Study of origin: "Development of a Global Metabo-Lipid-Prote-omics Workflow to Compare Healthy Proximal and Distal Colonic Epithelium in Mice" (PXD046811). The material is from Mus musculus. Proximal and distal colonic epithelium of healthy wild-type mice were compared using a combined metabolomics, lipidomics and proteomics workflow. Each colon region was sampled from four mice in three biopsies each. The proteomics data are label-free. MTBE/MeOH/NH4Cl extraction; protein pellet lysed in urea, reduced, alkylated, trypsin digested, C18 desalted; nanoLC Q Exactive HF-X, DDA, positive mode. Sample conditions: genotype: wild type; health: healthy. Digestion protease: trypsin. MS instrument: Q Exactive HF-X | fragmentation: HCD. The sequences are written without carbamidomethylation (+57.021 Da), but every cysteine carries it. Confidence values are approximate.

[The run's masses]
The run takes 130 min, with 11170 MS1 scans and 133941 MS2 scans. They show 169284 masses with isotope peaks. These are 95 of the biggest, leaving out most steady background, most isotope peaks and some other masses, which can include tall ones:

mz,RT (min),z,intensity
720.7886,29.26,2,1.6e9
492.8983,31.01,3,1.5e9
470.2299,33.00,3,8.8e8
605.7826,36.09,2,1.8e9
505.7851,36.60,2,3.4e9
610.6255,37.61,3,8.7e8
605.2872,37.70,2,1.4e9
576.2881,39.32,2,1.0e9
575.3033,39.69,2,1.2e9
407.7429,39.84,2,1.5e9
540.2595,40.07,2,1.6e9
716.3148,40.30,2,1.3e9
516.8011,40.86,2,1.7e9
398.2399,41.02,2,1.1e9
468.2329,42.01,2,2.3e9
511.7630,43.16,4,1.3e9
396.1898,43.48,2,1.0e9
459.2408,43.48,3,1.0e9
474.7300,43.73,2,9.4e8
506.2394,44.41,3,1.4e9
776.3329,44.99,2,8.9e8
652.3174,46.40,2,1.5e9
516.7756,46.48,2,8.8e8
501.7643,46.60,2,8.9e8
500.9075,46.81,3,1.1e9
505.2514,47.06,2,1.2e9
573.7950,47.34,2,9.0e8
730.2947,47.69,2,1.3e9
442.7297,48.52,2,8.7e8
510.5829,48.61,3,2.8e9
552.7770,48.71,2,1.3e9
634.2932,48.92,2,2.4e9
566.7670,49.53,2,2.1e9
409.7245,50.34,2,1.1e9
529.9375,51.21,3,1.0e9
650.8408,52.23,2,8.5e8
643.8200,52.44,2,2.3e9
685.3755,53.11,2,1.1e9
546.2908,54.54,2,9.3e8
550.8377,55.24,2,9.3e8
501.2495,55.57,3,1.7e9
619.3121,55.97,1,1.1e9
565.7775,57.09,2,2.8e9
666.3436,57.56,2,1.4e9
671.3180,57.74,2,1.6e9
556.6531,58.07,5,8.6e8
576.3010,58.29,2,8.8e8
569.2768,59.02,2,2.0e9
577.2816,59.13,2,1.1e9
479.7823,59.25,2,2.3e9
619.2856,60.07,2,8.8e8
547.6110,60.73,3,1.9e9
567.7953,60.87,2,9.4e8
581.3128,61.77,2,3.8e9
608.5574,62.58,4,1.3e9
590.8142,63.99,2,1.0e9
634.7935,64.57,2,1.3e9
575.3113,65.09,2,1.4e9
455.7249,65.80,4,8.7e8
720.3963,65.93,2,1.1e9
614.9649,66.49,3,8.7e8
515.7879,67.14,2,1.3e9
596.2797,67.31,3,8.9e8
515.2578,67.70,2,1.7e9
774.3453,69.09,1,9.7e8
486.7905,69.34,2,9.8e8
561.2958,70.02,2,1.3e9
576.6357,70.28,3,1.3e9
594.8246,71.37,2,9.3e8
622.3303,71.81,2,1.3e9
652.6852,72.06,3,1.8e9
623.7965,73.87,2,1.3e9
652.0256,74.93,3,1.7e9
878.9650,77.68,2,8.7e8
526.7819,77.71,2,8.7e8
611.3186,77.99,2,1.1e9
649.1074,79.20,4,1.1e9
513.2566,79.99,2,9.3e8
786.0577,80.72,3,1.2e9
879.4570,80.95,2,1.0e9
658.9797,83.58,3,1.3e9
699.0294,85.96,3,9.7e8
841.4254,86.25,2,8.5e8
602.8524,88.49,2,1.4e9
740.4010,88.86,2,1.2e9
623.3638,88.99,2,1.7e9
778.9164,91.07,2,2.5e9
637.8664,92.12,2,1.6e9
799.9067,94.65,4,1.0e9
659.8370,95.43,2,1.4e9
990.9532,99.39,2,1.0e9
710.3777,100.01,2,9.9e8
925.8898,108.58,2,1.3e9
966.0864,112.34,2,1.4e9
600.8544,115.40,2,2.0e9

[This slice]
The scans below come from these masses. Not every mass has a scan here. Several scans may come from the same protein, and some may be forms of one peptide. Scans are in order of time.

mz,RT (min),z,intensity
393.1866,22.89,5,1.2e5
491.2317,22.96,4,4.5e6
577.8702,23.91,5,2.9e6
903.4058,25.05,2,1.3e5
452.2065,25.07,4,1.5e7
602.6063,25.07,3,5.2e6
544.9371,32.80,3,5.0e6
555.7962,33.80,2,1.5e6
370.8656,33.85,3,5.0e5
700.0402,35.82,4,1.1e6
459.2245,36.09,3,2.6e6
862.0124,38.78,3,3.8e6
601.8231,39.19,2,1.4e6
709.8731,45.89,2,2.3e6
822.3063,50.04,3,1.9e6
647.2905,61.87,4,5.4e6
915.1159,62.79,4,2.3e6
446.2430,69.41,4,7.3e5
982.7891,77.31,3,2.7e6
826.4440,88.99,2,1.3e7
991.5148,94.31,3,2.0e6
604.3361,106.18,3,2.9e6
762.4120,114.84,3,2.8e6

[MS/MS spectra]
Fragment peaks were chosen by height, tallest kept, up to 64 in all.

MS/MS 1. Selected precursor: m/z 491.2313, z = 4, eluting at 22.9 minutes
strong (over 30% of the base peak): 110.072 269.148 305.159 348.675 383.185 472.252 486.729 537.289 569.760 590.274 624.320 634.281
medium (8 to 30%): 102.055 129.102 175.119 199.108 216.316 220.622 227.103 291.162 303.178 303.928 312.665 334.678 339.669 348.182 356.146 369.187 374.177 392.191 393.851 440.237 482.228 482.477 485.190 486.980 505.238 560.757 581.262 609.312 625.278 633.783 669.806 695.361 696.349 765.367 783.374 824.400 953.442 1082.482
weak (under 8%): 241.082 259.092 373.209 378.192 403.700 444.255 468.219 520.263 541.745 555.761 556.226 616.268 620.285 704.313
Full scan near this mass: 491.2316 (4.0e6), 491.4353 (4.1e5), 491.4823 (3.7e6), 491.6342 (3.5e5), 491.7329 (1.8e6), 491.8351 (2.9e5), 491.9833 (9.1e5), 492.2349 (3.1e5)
Annotation:
| m/z | ion |
|---|---|
| 175.119 | y1 +R |
| 303.178 | y2 +Q |
| 440.237 | y3 +H |
| 220.622 | y3 2+ |
| 537.289 | y4 +P |
| 269.148 | y4 2+ |
| 624.320 | y5 +S |
| 312.665 | y5 2+ |
| 695.361 | y6 +A |
| 348.182 | y6 2+ |
| 824.400 | y7 +E |
| 953.442 | y8 +E |
| 1082.482 | y9 +E |
| 541.745 | y9 2+ |
| 590.274 | y10 2+ +P |
| 393.851 | y10 3+ |
| 633.783 | y11 2+ +S |
| 472.252 | b4 |
| 609.312 | b5 +H |
| 305.159 | b5 2+ |
| 696.349 | b6 +S |
| 348.675 | b6 2+ |
| 783.374 | b7 +S |
| 392.191 | b7 2+ |
| 505.238 | b9 2+ +PE |
| 569.760 | b10 2+ +E |
| 634.281 | b11 2+ +E |
| 669.806 | b12 2+ +A |
| 520.263 | y4-NH3 |
| 403.700 | y7-H2O 2+ |
| 468.219 | y8-H2O 2+ |
| 581.262 | y10-H2O 2+ |
| 339.669 | b6-H2O 2+ |
| 765.367 | b7-H2O |
| 383.185 | b7-H2O 2+ |
| 560.757 | b10-H2O 2+ |
| 625.278 | b11-H2O 2+ |
| 704.313 | b13-H2O 2+ |
| 444.255 | a4 |
| 486.729 | precursor-H2O 4+ |
| 486.980 | precursor-NH3 4+ |
| 199.108 | int(PE-CO) |
| 227.103 | int(PE) |
| 241.082 | int(EE-H2O) |
| 259.092 | int(EE) |
| 356.146 | int(PEE) |
| 485.190 | int(PEEE) |
| 556.226 | int(PEEEA) |
| 102.055 | imm(E) |
| 110.072 | imm(H) |
First choice: RVSEHSSPEEEASPHQR (prob. 99%)
Source protein: Protein phosphatase 1 regulatory subunit 1B (Ppp1r1b, Q60829)

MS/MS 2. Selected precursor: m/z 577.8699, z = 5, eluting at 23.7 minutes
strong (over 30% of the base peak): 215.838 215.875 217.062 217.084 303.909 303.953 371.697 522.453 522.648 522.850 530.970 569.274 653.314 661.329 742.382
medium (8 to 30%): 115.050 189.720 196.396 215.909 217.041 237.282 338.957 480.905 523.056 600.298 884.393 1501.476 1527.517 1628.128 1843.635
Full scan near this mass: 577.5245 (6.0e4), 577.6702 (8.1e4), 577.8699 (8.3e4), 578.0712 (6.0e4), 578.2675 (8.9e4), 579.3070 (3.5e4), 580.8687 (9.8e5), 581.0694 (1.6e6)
Annotation: no ion series assigned
First choice: no confident match

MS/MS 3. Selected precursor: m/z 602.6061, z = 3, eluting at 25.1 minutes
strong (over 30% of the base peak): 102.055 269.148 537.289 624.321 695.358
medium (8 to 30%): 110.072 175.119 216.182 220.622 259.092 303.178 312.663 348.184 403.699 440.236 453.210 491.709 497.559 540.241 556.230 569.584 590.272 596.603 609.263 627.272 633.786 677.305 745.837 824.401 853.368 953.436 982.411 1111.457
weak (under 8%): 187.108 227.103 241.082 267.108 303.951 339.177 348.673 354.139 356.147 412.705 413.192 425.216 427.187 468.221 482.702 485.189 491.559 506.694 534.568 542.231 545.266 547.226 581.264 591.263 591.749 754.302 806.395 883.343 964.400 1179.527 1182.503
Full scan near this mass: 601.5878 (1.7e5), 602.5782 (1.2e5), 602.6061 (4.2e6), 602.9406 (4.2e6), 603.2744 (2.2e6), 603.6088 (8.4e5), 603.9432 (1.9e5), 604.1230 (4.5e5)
Compared with scan 1, this peptide measures about 156.10 Da lighter. Recurring here: scan 1's y5, y5 2+, y6, y6 2+, y7, y8, y10 2+ and y11 2+. Moved by the same mass, divided by the ion's charge: that scan's b5 to 453.210 (b4 here), b6 to 540.241 (b5 here), b7 to 627.272 (b6 here), b9 2+ to 427.187 (b8 2+ here), b10 2+ to 491.709 (b9 2+ here).
Annotation:
| m/z | ion |
|---|---|
| 175.119 | y1 +R |
| 303.178 | y2 +Q |
| 440.236 | y3 +H |
| 220.622 | y3 2+ |
| 537.289 | y4 +P |
| 269.148 | y4 2+ |
| 624.321 | y5 +S |
| 312.663 | y5 2+ |
| 695.358 | y6 +A |
| 348.184 | y6 2+ |
| 824.401 | y7 +E |
| 412.705 | y7 2+ |
| 953.436 | y8 +E |
| 590.272 | y10 2+ +PE |
| 633.786 | y11 2+ +S |
| 677.305 | y12 2+ +S |
| 745.837 | y13 2+ +H |
| 497.559 | y13 3+ |
| 569.584 | y15 3+ +SE |
| 187.108 | b2 +VS |
| 453.210 | b4 +EH |
| 540.241 | b5 +S |
| 627.272 | b6 +S |
| 853.368 | b8 +PE |
| 427.187 | b8 2+ |
| 982.411 | b9 +E |
| 491.709 | b9 2+ |
| 1111.457 | b10 +E |
| 556.230 | b10 2+ |
| 591.749 | b11 2+ +A |
| 339.177 | y6-H2O 2+ |
| 806.395 | y7-H2O |
| 403.699 | y7-H2O 2+ |
| 468.221 | y8-H2O 2+ |
| 581.264 | y10-H2O 2+ |
| 609.263 | b6-H2O |
| 964.400 | b9-H2O |
| 482.702 | b9-H2O 2+ |
| 547.226 | b10-H2O 2+ |
| 425.216 | a4 |
| 596.603 | precursor-H2O 3+ |
| 227.103 | int(PE) |
| 241.082 | int(EE-H2O) |
| 259.092 | int(EE) |
| 267.108 | int(EH) |
| 354.139 | int(SEH) |
| 356.147 | int(PEE) |
| 485.189 | int(PEEE) |
| 102.055 | imm(E) |
| 110.072 | imm(H) |
First choice: VSEHSSPEEEASPHQR (prob. 99%)
Source protein: Protein phosphatase 1 regulatory subunit 1B (Ppp1r1b, Q60829)

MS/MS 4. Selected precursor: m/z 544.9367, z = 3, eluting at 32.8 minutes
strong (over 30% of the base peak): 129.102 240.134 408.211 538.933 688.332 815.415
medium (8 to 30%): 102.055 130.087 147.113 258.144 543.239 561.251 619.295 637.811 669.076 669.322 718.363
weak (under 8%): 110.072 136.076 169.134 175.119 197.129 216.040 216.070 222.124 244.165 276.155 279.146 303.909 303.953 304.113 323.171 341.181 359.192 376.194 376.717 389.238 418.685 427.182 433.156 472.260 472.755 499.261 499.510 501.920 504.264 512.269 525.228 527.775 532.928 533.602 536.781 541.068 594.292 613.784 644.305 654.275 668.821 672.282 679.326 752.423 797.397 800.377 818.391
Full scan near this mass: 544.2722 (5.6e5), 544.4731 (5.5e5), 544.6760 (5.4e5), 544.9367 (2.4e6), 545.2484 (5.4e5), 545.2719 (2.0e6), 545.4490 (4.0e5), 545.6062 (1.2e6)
Annotation:
| m/z | ion |
|---|---|
| 147.113 | y1 +K |
| 276.155 | y2 +E |
| 389.238 | y3 +I |
| 504.264 | y4 +D |
| 619.295 | y5 +D |
| 718.363 | y6 +V |
| 815.415 | y7 +P |
| 408.211 | y7 2+ |
| 472.260 | y8 2+ +K |
| 536.781 | y9 2+ +E |
| 594.292 | y10 2+ +D |
| 637.811 | y11 2+ +S |
| 688.332 | y12 2+ +T |
| 501.920 | y13 3+ +K |
| 258.144 | b2 +EK |
| 359.192 | b3 +T |
| 561.251 | b5 +SD |
| 818.391 | b7 +EK |
| 679.326 | b12 2+ |
| 129.102 | y1-H2O |
| 130.087 | y1-NH3 |
| 797.397 | y7-H2O |
| 527.775 | y9-H2O 2+ |
| 240.134 | b2-H2O |
| 341.181 | b3-H2O |
| 543.239 | b5-H2O |
| 672.282 | b6-H2O |
| 800.377 | b7-H2O |
| 613.784 | b11-H2O 2+ |
| 102.055 | a1 |
| 538.933 | precursor-H2O 3+ |
| 169.134 | int(PV-CO) |
| 197.129 | int(PV) |
| 304.113 | int(TSD) |
| 427.182 | int(PVDD) |
| 433.156 | int(TSDE) |
First choice: EKTSDEKPVDDIEK (prob. 99%)
Source protein: Large ribosomal subunit protein uL1m (Mrpl1, Q99N96)

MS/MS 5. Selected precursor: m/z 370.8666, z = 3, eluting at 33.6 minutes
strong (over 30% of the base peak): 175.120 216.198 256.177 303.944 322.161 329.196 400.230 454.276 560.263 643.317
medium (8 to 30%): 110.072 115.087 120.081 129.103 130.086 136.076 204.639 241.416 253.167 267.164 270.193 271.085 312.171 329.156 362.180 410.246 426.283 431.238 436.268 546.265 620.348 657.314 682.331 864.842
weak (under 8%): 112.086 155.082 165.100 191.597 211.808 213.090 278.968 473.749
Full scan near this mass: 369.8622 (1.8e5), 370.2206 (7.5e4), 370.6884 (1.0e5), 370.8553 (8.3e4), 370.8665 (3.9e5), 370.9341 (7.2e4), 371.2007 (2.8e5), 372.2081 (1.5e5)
Annotation:
| m/z | ion |
|---|---|
| 175.120 | y1 +R |
| 329.196 | y3 +PG |
| 165.100 | y3 2+ |
| 400.230 | y4 +A |
| 560.263 | y5 +C |
| 657.314 | y6 +P |
| 329.156 | y6 2+ |
| 256.177 | b2 +RV |
| 454.276 | b4 +PT |
| 312.171 | y3-NH3 |
| 436.268 | b4-H2O |
| 267.164 | b5-H2O 2+ |
| 426.283 | a4 |
| 112.086 | imm(R-NH3) |
First choice: RVPTPCAPGR (prob. 99%)
Source protein: Latent-transforming growth factor beta-binding protein 4 (Ltbp4, Q8K4G1)

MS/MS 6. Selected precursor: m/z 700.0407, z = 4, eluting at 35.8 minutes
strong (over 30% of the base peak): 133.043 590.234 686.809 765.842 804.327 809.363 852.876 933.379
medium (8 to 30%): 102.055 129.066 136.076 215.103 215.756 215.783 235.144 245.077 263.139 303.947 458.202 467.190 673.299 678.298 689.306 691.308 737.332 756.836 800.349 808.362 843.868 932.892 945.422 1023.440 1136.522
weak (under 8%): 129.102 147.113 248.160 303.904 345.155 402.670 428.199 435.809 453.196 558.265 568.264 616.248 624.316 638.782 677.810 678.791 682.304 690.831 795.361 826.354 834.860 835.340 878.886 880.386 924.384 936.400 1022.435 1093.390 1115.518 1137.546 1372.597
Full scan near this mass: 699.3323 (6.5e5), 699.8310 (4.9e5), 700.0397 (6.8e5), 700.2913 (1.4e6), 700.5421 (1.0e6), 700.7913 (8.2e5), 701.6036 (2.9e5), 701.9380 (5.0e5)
Annotation:
| m/z | ion |
|---|---|
| 147.113 | y1 +K |
| 248.160 | y2 +T |
| 808.362 | y7 |
| 945.422 | y8 +H |
| 1115.518 | y10 +GL |
| 558.265 | y10 2+ |
| 1372.597 | y12 +PC |
| 686.809 | y12 2+ |
| 458.202 | y12 3+ |
| 737.332 | y13 2+ +T |
| 765.842 | y14 2+ +G |
| 809.363 | y15 2+ +S |
| 852.876 | y16 2+ +S |
| 932.892 | y17 2+ +C |
| 590.234 | b5 |
| 689.306 | b6 +V |
| 345.155 | b6 2+ |
| 804.327 | b7 +D |
| 402.670 | b7 2+ |
| 933.379 | b8 +E |
| 467.190 | b8 2+ |
| 1093.390 | b9 +C |
| 129.102 | y1-H2O |
| 677.810 | y12-H2O 2+ |
| 678.298 | y12-NH3 2+ |
| 756.836 | y14-H2O 2+ |
| 800.349 | y15-H2O 2+ |
| 843.868 | y16-H2O 2+ |
| 924.384 | y17-NH3 2+ |
| 215.103 | int(DV) |
| 245.077 | int(DE) |
| 428.199 | int(PCGL) |
| 102.055 | imm(E) |
| 133.043 | imm(C(cam)) |
First choice: GRCTDVDECSSGTPCGLHGQCTNTK (prob. 99%)
Source protein: Latent-transforming growth factor beta-binding protein 4 (Ltbp4, Q8K4G1)

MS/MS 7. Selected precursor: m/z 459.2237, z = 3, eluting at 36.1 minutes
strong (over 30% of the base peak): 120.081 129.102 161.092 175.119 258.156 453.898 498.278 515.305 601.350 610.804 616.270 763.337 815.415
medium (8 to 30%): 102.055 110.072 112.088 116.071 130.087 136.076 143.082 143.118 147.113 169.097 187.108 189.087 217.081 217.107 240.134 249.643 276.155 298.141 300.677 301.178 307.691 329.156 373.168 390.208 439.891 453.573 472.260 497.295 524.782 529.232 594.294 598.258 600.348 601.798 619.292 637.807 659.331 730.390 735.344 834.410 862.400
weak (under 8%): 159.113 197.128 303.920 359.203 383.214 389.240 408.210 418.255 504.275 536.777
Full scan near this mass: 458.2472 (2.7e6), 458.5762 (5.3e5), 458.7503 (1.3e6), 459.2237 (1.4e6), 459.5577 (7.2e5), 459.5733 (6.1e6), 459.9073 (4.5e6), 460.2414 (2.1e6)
Compared with scan 4, the neutral mass is about 257.14 Da lighter. Shared peaks include scan 4's y3, y5, y7, y7 2+, y8 2+, y9 2+, y10 2+ and y11 2+.
Annotation:
| m/z | ion |
|---|---|
| 147.113 | y1 +K |
| 276.155 | y2 +E |
| 389.240 | y3 +I |
| 619.292 | y5 +DD |
| 815.415 | y7 +PV |
| 408.210 | y7 2+ |
| 472.260 | y8 2+ +K |
| 536.777 | y9 2+ +E |
| 594.294 | y10 2+ +D |
| 637.807 | y11 2+ +S |
| 189.087 | b2 +TS |
| 129.102 | y1-H2O |
| 130.087 | y1-NH3 |
| 161.092 | a2 |
| 102.055 | imm(E) |
First choice: TSDEKPVDDIEK (prob. 99%)
Source protein: Large ribosomal subunit protein uL1m (Mrpl1, Q99N96)

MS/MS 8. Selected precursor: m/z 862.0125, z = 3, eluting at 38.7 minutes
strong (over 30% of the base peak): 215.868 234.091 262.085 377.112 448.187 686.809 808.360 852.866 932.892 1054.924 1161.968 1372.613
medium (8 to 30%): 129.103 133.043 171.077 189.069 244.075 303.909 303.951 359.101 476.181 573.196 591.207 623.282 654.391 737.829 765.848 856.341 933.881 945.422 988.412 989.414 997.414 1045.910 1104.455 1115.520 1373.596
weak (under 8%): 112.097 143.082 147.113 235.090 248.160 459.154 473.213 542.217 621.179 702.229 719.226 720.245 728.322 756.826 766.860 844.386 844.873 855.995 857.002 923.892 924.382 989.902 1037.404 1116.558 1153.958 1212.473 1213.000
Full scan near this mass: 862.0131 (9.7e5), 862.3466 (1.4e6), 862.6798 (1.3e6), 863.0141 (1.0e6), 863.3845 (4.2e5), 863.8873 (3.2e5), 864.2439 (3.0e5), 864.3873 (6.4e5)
Relative to scan 6, the neutral mass is about 213.12 Da lighter. Recurring here: scan 6's y7, y8, y10, y12, y12 2+, y14 2+, y16 2+ and y17 2+. Shifted by that mass: that scan's b5 to 377.112 (b3 here), b6 to 476.181 (b4 here), b7 to 591.207 (b5 here), b8 to 720.245 (b6 here).
Annotation:
| m/z | ion |
|---|---|
| 147.113 | y1 +K |
| 248.160 | y2 +T |
| 623.282 | y5 +CTN |
| 808.360 | y7 +GQ |
| 945.422 | y8 +H |
| 473.213 | y8 2+ |
| 1115.520 | y10 +GL |
| 1372.613 | y12 +PC |
| 686.809 | y12 2+ |
| 765.848 | y14 2+ +GT |
| 852.866 | y16 2+ +SS |
| 932.892 | y17 2+ +C |
| 997.414 | y18 2+ +E |
| 1054.924 | y19 2+ +D |
| 1104.455 | y20 2+ +V |
| 1161.968 | y21 2+ +D |
| 262.085 | b2 +CT |
| 377.112 | b3 +D |
| 476.181 | b4 +V |
| 591.207 | b5 +D |
| 720.245 | b6 +E |
| 129.103 | y1-H2O |
| 728.322 | y13-H2O 2+ |
| 923.892 | y17-H2O 2+ |
| 924.382 | y17-NH3 2+ |
| 988.412 | y18-H2O 2+ |
| 1045.910 | y19-H2O 2+ |
| 244.075 | b2-H2O |
| 359.101 | b3-H2O |
| 573.196 | b5-H2O |
| 133.043 | a1 |
| 234.091 | a2 |
| 448.187 | a4 |
| 856.341 | precursor-NH3 3+ |
First choice: CTDVDECSSGTPCGLHGQCTNTK (prob. 99%)
Source protein: Latent-transforming growth factor beta-binding protein 4 (Ltbp4, Q8K4G1)

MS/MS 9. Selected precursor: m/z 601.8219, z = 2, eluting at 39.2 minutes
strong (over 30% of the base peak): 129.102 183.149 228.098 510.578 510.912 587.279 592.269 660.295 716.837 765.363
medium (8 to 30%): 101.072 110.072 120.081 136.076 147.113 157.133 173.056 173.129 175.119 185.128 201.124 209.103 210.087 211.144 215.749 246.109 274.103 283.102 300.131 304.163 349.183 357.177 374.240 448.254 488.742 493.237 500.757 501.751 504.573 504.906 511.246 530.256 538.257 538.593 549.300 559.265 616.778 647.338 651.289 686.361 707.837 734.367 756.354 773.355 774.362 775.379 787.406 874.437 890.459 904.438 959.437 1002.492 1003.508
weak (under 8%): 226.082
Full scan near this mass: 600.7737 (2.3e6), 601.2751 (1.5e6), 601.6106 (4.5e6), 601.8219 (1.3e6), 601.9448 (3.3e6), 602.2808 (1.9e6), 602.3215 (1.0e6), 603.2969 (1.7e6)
Annotation:
| m/z | ion |
|---|---|
| 147.113 | y1 +K |
| 647.338 | y6 |
| 734.367 | y7 +S |
| 890.459 | y9 +GV |
| 185.128 | b2 +IA |
| 129.102 | y1-H2O |
| 500.757 | y10-H2O 2+ |
| 157.133 | a2 |
| 101.072 | imm(Q) |
First choice: IAQGVSGSIQDK (prob. 90%)
Source protein: Inosine-5'-monophosphate dehydrogenase 1 (Impdh1, P50096)
Probably co-isolated: DGTPLSDDQSTHTVSSR, charge 3, m/z 601.61; its peaks: b2 173.056, y1 175.119, b3 274.103, y3 349.183, y4 448.254, y5 549.300, y6 686.361, y7 787.406, y8 874.437, y9 1002.492

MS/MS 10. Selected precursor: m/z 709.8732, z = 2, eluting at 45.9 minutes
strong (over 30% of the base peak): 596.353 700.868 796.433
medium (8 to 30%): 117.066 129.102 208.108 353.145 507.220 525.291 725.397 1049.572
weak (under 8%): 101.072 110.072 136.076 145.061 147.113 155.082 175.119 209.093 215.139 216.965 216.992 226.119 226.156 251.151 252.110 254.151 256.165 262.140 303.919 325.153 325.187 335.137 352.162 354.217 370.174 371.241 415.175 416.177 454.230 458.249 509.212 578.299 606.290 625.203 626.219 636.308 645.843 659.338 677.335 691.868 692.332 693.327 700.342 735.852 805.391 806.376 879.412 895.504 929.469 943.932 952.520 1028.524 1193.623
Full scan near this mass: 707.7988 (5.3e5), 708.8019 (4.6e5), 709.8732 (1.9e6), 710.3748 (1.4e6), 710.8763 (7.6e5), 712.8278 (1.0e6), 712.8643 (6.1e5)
Annotation:
| m/z | ion |
|---|---|
| 175.119 | y1 +R |
| 371.241 | y3 +PV |
| 596.353 | y6 +PGA |
| 725.397 | y7 +E |
| 796.433 | y8 +A |
| 895.504 | y9 +V |
| 952.520 | y10 +G |
| 1049.572 | y11 +P |
| 525.291 | y11 2+ |
| 1193.623 | y13 +GS |
| 645.843 | y14 2+ +P |
| 226.119 | b2 +QP |
| 370.174 | b4 +GS |
| 354.217 | y3-NH3 |
| 208.108 | b2-H2O |
| 209.093 | b2-NH3 |
| 352.162 | b4-H2O |
| 353.145 | b4-NH3 |
| 507.220 | b6-NH3 |
| 606.290 | b7-NH3 |
| 677.335 | b8-NH3 |
| 805.391 | b9-H2O |
| 806.376 | b9-NH3 |
| 101.072 | a1 |
| 700.868 | precursor-H2O 2+ |
| 117.066 | int(GS-CO) |
| 145.061 | int(GS) |
| 155.082 | int(PG) |
| 254.151 | int(PGV) |
| 325.187 | int(PGVA) |
| 454.230 | int(PGVAE) |
First choice: QPGSPGVAEPGAPVR (prob. 99%)
Source protein: Solute carrier family 35 (UDP-N-acetylglucosamine (UDP-GlcNAc) transporter), member 3 (Slc35a3, E9Q3V2)

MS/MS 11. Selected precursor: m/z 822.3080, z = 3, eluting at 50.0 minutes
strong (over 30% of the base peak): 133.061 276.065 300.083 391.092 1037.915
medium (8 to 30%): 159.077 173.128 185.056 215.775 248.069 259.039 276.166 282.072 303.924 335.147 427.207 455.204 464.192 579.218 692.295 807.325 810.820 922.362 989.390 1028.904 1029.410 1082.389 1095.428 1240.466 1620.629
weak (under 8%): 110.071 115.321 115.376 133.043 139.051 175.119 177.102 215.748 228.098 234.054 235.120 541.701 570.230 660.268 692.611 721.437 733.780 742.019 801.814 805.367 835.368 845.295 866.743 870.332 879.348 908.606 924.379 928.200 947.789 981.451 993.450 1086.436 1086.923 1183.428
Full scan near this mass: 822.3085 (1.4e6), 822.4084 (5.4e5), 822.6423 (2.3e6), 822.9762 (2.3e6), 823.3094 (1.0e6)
Annotation:
| m/z | ion |
|---|---|
| 175.119 | y1 +R |
| 335.147 | y2 +C |
| 464.192 | y3 +E |
| 579.218 | y4 +D |
| 692.295 | y5 +I |
| 807.325 | y6 +D |
| 922.362 | y7 +D |
| 1082.389 | y8 +C |
| 541.701 | y8 2+ |
| 1183.428 | y9 +T |
| 1240.466 | y10 +G |
| 733.780 | y12 2+ +PE |
| 1620.629 | y14 +PG |
| 810.820 | y14 2+ |
| 879.348 | y15 2+ +H |
| 989.390 | y17 2+ +GY |
| 1037.915 | y18 2+ +P |
| 1095.428 | y19 2+ +D |
| 276.065 | b2 +DC |
| 391.092 | b3 +D |
| 845.295 | b7 |
| 801.814 | y14-H2O 2+ |
| 870.332 | y15-H2O 2+ |
| 1028.904 | y18-H2O 2+ |
| 1029.410 | y18-NH3 2+ |
| 1086.436 | y19-H2O 2+ |
| 1086.923 | y19-NH3 2+ |
| 248.069 | a2 |
| 159.077 | int(GT) |
| 235.120 | int(HP) |
| 455.204 | int(PGYH) |
| 110.071 | imm(H) |
| 133.043 | imm(C(cam)) |
First choice: DCDPGYHPGPEGTCDDIDECR (prob. 99%)
Source protein: Latent-transforming growth factor beta-binding protein 4 (Ltbp4, Q8K4G1)

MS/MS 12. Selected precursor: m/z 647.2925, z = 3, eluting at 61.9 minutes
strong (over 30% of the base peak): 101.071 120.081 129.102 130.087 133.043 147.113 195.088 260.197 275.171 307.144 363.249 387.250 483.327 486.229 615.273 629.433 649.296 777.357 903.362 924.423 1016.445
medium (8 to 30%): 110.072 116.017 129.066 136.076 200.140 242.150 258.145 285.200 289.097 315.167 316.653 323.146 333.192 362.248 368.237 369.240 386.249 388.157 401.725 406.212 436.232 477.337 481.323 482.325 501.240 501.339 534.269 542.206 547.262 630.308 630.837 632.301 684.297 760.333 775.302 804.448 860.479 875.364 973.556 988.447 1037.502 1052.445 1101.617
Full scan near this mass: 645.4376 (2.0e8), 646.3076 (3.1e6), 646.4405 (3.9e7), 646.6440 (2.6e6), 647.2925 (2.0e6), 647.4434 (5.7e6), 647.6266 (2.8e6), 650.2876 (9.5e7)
Annotation:
| m/z | ion |
|---|---|
| 147.113 | y1 +K |
| 307.144 | y2 +C |
| 406.212 | y3 +V |
| 534.269 | y4 +Q |
| 649.296 | y5 +D |
| 777.357 | y6 +Q |
| 924.423 | y7 +F |
| 1037.502 | y8 +L |
| 486.229 | b4 |
| 615.273 | b5 +E |
| 775.302 | b6 +C |
| 388.157 | b6 2+ |
| 903.362 | b7 +Q |
| 1016.445 | b8 +L |
| 129.102 | y1-H2O |
| 130.087 | y1-NH3 |
| 760.333 | y6-NH3 |
| 875.364 | a7 |
| 988.447 | a8 |
| 242.150 | int(QL) |
| 289.097 | int(CQ) |
| 101.071 | imm(Q) |
| 120.081 | imm(F) |
| 133.043 | imm(C(cam)) |
First choice: RDVDECQLFQDQVCK (prob. 99%)
Source protein: Latent-transforming growth factor beta-binding protein 4 (Ltbp4, Q8K4G1)

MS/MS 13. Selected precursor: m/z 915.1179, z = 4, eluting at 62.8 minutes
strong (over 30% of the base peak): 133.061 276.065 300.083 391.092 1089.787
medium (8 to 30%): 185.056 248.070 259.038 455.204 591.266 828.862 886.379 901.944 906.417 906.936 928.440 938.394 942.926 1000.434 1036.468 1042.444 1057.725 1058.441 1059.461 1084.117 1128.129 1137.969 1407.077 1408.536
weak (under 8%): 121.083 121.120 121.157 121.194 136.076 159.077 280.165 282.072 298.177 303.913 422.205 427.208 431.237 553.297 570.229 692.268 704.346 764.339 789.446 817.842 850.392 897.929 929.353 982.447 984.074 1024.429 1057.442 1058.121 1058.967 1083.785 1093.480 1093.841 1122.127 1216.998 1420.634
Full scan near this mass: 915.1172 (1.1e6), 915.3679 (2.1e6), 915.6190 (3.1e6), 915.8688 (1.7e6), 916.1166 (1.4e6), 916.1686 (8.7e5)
Against scan 11, this peptide measures about 1192.54 Da heavier. Recurring here: scan 11's b2 and b3. Shifted by that mass, divided by the ion's charge: scan 11's y8 2+ to 1137.969 (y19 2+ here), y14 2+ to 1407.077 (y25 2+ here).
Annotation:
| m/z | ion |
|---|---|
| 431.237 | y4 |
| 591.266 | y5 +C |
| 704.346 | y6 +I |
| 764.339 | y13 2+ |
| 828.862 | y14 2+ +E |
| 886.379 | y15 2+ +D |
| 942.926 | y16 2+ +I |
| 1000.434 | y17 2+ +D |
| 1137.969 | y19 2+ +CD |
| 1216.998 | y21 2+ +GT |
| 1407.077 | y25 2+ |
| 938.394 | y25 3+ |
| 984.074 | y26 3+ +H |
| 1057.442 | y28 3+ +GY |
| 1089.787 | y29 3+ +P |
| 1128.129 | y30 3+ +D |
| 276.065 | b2 +DC |
| 391.092 | b3 +D |
| 692.268 | b13 2+ |
| 248.070 | a2 |
| 159.077 | int(GT) |
| 455.204 | int(PGYH) |
| 136.076 | imm(Y) |
First choice: DCDPGYHPGPEGTCDDIDECREYGSAICGAQR (prob. 90%)
Source protein: Latent-transforming growth factor beta-binding protein 4 (Ltbp4, Q8K4G1)

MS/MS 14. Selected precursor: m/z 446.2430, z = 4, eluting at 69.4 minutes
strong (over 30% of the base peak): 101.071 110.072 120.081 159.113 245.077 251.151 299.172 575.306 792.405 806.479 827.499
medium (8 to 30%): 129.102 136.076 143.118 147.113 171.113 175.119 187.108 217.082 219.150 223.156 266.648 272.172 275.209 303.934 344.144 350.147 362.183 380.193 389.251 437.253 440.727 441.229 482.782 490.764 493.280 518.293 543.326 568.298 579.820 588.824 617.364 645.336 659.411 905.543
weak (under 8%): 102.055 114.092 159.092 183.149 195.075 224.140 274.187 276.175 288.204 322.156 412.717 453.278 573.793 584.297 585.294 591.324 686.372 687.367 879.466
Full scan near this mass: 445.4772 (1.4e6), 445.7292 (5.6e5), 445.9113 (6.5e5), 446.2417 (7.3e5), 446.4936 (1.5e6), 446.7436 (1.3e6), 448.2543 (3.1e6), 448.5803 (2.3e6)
Annotation: no ion series assigned
First choice: unidentified
A peptide near this m/z would explain some peaks: HLEINPDHPIVETLR, charge 4, m/z 446.49; its peaks: y1 175.119, b2 251.151, y2 288.204, b3 380.193, y3 389.251, b4 493.280, y4 518.293, y5 617.364, y7 827.499

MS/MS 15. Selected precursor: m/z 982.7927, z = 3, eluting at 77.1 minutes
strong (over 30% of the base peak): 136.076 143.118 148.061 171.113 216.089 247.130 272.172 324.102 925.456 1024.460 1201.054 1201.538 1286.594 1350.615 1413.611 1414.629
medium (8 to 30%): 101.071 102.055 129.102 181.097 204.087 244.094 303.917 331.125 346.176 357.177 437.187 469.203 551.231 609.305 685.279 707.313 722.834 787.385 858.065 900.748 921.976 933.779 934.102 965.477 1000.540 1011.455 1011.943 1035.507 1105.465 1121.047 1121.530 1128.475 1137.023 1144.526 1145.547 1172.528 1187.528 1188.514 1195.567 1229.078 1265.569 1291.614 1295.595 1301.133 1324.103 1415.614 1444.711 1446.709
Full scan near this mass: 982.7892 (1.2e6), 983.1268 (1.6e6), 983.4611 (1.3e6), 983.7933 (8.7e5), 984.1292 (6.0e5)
Annotation:
| m/z | ion |
|---|---|
| 148.061 | y1 +E |
| 247.130 | y2 +V |
| 1011.455 | y18 2+ |
| 1295.595 | y22 2+ |
| 1324.103 | y23 2+ +G |
| 171.113 | b2 +GL |
| 357.177 | b4 +EG |
| 925.456 | b8 |
| 1444.711 | b13 |
| 787.385 | b14 2+ +E |
| 1035.507 | b18 2+ |
| 1121.047 | b20 2+ +GN |
| 1229.078 | b22 2+ +SE |
| 1286.594 | b23 2+ +D |
| 1350.615 | b24 2+ +Q |
| 143.118 | a2 |
| 331.125 | int(NSE) |
| 101.071 | imm(Q) |
| 102.055 | imm(E) |
First choice: GLEGPWERPPPLDEPQRDGNSEDQVE (prob. 90%)
Source protein: Protein phosphatase 1 regulatory subunit 1B (Ppp1r1b, Q60829)

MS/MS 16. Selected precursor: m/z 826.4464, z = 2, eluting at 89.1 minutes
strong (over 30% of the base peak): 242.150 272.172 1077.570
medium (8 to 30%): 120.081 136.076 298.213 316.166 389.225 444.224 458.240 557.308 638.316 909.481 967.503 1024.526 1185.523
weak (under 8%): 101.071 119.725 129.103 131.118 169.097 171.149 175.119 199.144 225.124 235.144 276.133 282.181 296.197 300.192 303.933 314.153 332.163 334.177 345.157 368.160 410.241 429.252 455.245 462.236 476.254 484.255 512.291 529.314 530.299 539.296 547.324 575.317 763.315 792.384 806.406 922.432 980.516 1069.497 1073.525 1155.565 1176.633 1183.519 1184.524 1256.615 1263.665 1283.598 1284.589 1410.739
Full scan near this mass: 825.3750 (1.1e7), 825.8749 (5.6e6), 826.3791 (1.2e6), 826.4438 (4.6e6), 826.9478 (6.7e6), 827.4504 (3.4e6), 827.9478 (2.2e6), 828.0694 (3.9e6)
Annotation:
| m/z | ion |
|---|---|
| 175.119 | y1 +R |
| 272.172 | y2 +P |
| 909.481 | y8 |
| 455.245 | y8 2+ |
| 980.516 | y9 +A |
| 1077.570 | y10 +P |
| 539.296 | y10 2+ |
| 1176.633 | y11 +V |
| 1263.665 | y12 +S |
| 1410.739 | y13 +F |
| 242.150 | b2 +IQ |
| 389.225 | b3 +F |
| 476.254 | b4 +S |
| 575.317 | b5 +V |
| 1024.526 | b10 |
| 225.124 | b2-NH3 |
| 458.240 | b4-H2O |
| 557.308 | b5-H2O |
| 547.324 | a5 |
| 169.097 | int(PA) |
| 276.133 | int(QF) |
| 316.166 | int(FSV-H2O) |
| 334.177 | int(FSV) |
| 462.236 | int(QFSV) |
| 638.316 | int(PPSQLD) |
| 101.071 | imm(Q) |
| 120.081 | imm(F) |
First choice: IQFSVPAPPSQLDPR (prob. 99%)
Source protein: Protein phosphatase 1 regulatory subunit 1B (Ppp1r1b, Q60829)

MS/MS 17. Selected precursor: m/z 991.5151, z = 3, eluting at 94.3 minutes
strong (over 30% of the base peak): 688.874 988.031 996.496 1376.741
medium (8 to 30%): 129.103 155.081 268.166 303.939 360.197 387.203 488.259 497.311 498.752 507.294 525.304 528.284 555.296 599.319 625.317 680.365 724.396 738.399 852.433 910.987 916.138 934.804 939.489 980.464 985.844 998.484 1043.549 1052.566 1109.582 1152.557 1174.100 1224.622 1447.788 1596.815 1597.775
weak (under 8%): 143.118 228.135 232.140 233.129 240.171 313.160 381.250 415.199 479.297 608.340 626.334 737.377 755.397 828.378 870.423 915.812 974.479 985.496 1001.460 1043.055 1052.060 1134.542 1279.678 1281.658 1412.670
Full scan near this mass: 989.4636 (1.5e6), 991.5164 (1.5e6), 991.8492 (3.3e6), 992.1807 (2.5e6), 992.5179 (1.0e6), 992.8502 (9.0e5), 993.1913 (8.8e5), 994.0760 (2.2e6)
Annotation:
| m/z | ion |
|---|---|
| 232.140 | y2 +GR |
| 360.197 | y3 +Q |
| 488.259 | y4 +Q |
| 625.317 | y5 +H |
| 313.160 | y5 2+ |
| 738.399 | y6 +I |
| 852.433 | y7 +N |
| 939.489 | y8 +S |
| 996.496 | y9 +G |
| 498.752 | y9 2+ |
| 1109.582 | y10 +L |
| 555.296 | y10 2+ |
| 1279.678 | y12 +GL |
| 1376.741 | y13 +P |
| 688.874 | y13 2+ |
| 1447.788 | y14 +A |
| 724.396 | y14 2+ |
| 910.987 | y17 2+ +PYL |
| 988.031 | y19 2+ +PG |
| 1052.060 | y20 2+ +Q |
| 1174.100 | y22 2+ +ED |
| 1224.622 | y23 2+ +T |
| 228.135 | b3 +GLG |
| 525.304 | b6 +PSL |
| 755.397 | b8 +TE |
| 870.423 | b9 +D |
| 998.484 | b10 +Q |
| 1152.557 | b12 +PG |
| 1412.670 | b14 +PY |
| 1596.815 | b16 +LA |
| 680.365 | y13-NH3 2+ |
| 1043.055 | y20-H2O 2+ |
| 1043.549 | y20-NH3 2+ |
| 507.294 | b6-H2O |
| 608.340 | b7-H2O |
| 737.377 | b8-H2O |
| 980.464 | b10-H2O |
| 1134.542 | b12-H2O |
| 143.118 | a2 |
| 497.311 | a6 |
| 985.496 | precursor-H2O 3+ |
| 985.844 | precursor-NH3 3+ |
| 155.081 | int(GP) |
| 268.166 | int(LGP) |
| 381.250 | int(PGLL) |
| 415.199 | int(PGPY) |
| 528.284 | int(PGPYL) |
| 599.319 | int(PGPYLA) |
| 1052.566 | y20 2+ isotope |
First choice: GLGPSLTEDQPGPYLAPGLLGSNIHQQGR (prob. 99%)
Source protein: Bcl2-associated agonist of cell death (Bad, Q61337)

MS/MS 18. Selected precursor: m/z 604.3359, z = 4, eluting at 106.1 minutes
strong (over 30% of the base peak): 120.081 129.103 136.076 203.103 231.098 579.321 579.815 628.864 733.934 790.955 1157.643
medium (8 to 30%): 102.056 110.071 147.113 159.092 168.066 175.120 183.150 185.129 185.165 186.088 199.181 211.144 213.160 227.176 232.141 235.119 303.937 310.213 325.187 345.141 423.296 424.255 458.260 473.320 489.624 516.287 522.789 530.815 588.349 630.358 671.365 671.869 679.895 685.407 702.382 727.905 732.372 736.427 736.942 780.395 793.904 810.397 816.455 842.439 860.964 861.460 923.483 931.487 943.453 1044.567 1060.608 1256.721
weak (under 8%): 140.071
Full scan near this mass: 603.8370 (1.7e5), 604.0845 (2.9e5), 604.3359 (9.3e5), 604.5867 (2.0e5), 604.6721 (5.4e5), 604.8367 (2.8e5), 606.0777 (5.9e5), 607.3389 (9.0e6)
Annotation:
| m/z | ion |
|---|---|
| 147.113 | y1 +K |
| 810.397 | y7 |
| 923.483 | y8 +L |
| 671.365 | y12 2+ |
| 727.905 | y13 2+ +I |
| 458.260 | b4 |
| 702.382 | b6 +PF |
| 1256.721 | b12 |
| 628.864 | b12 2+ |
| 129.103 | y1-H2O |
| 842.439 | b8-H2O |
| 102.056 | imm(E) |
| 110.071 | imm(H) |
| 120.081 | imm(F) |
| 671.869 | y12 2+ isotope |
First choice: KTVEPFASVIALPHLFSSEVNK picked at isotope +1 (prob. 90%)
Source protein: Large ribosomal subunit protein uL1m (Mrpl1, Q99N96)

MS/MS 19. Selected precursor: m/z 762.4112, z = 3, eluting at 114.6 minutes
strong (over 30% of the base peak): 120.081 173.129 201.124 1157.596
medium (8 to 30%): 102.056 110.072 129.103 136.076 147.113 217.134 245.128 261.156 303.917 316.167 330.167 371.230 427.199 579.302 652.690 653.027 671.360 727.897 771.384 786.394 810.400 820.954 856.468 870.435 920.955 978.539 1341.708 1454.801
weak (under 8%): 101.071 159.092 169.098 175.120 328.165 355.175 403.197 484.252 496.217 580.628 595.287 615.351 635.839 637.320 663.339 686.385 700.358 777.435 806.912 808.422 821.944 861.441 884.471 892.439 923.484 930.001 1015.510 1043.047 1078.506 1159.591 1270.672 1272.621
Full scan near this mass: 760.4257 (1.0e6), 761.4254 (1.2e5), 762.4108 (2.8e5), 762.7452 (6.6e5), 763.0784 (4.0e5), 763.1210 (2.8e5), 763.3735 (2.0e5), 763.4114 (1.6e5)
Annotation:
| m/z | ion |
|---|---|
| 147.113 | y1 +K |
| 261.156 | y2 +N |
| 663.339 | y6 |
| 810.400 | y7 +F |
| 923.484 | y8 +L |
| 1157.596 | y10 +PH |
| 579.302 | y10 2+ |
| 1270.672 | y11 +L |
| 635.839 | y11 2+ |
| 1341.708 | y12 +A |
| 671.360 | y12 2+ |
| 1454.801 | y13 +I |
| 727.897 | y13 2+ |
| 777.435 | y14 2+ +V |
| 820.954 | y15 2+ +S |
| 856.468 | y16 2+ +A |
| 930.001 | y17 2+ +F |
| 978.539 | y18 2+ +P |
| 652.690 | y18 3+ |
| 1043.047 | y19 2+ +E |
| 201.124 | b2 +TV |
| 330.167 | b3 +E |
| 129.103 | y1-H2O |
| 173.129 | a2 |
| 217.134 | int(PF-CO) |
| 245.128 | int(PF) |
| 316.167 | int(PFA) |
| 371.230 | int(ASVI) |
| 403.197 | int(PFAS) |
| 615.351 | int(PFASVI) |
| 102.056 | imm(E) |
| 110.072 | imm(H) |
| 120.081 | imm(F) |
| 653.027 | y18 3+ isotope |
First choice: TVEPFASVIALPHLFSSEVNK (prob. 99%)
Source protein: Large ribosomal subunit protein uL1m (Mrpl1, Q99N96)

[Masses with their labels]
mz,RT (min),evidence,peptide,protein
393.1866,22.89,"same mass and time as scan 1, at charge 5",RVSEHSSPEEEASPHQR,Ppp1r1b
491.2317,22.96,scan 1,RVSEHSSPEEEASPHQR,Ppp1r1b
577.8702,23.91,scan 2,unknown,-
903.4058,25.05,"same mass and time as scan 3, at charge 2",VSEHSSPEEEASPHQR,Ppp1r1b
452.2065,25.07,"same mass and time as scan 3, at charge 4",VSEHSSPEEEASPHQR,Ppp1r1b
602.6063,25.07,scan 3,VSEHSSPEEEASPHQR,Ppp1r1b
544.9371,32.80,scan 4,EKTSDEKPVDDIEK,Mrpl1
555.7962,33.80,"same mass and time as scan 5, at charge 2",RVPTPCAPGR,Ltbp4
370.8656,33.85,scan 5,RVPTPCAPGR,Ltbp4
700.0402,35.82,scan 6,GRCTDVDECSSGTPCGLHGQCTNTK,Ltbp4
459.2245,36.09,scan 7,TSDEKPVDDIEK,Mrpl1
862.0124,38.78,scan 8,CTDVDECSSGTPCGLHGQCTNTK,Ltbp4
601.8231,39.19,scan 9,IAQGVSGSIQDK,Impdh1
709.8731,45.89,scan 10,QPGSPGVAEPGAPVR,Slc35a3
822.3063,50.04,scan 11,DCDPGYHPGPEGTCDDIDECR,Ltbp4
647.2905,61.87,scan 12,RDVDECQLFQDQVCK,Ltbp4
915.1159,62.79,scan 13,DCDPGYHPGPEGTCDDIDECREYGSAICGAQR,Ltbp4
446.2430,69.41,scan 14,unknown,-
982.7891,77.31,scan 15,GLEGPWERPPPLDEPQRDGNSEDQVE,Ppp1r1b
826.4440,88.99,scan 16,IQFSVPAPPSQLDPR,Ppp1r1b
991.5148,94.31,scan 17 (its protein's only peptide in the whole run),GLGPSLTEDQPGPYLAPGLLGSNIHQQGR,Bad (rests on one peptide)
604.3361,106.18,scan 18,KTVEPFASVIALPHLFSSEVNK picked at isotope +1,Mrpl1
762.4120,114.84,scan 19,TVEPFASVIALPHLFSSEVNK,Mrpl1

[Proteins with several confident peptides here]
- Scans 1, 3, 15 and 16: 4 peptides of Protein phosphatase 1 regulatory subunit 1B (Ppp1r1b, Q60829). These scans cover residues 9-23, 40-56 and 151-176 of its 194 residues.
- Scans 4, 7, 18 and 19: 4 peptides of Large ribosomal subunit protein uL1m (Mrpl1, Q99N96). These scans cover residues 63-76 and 140-161 of its 336 residues.
- Scans 5, 6, 8, 11, 12 and 13: 6 peptides of Latent-transforming growth factor beta-binding protein 4 (Ltbp4, Q8K4G1). These scans cover residues 636-645, 873-897, 1032-1063 and 1294-1308 of its 1666 residues.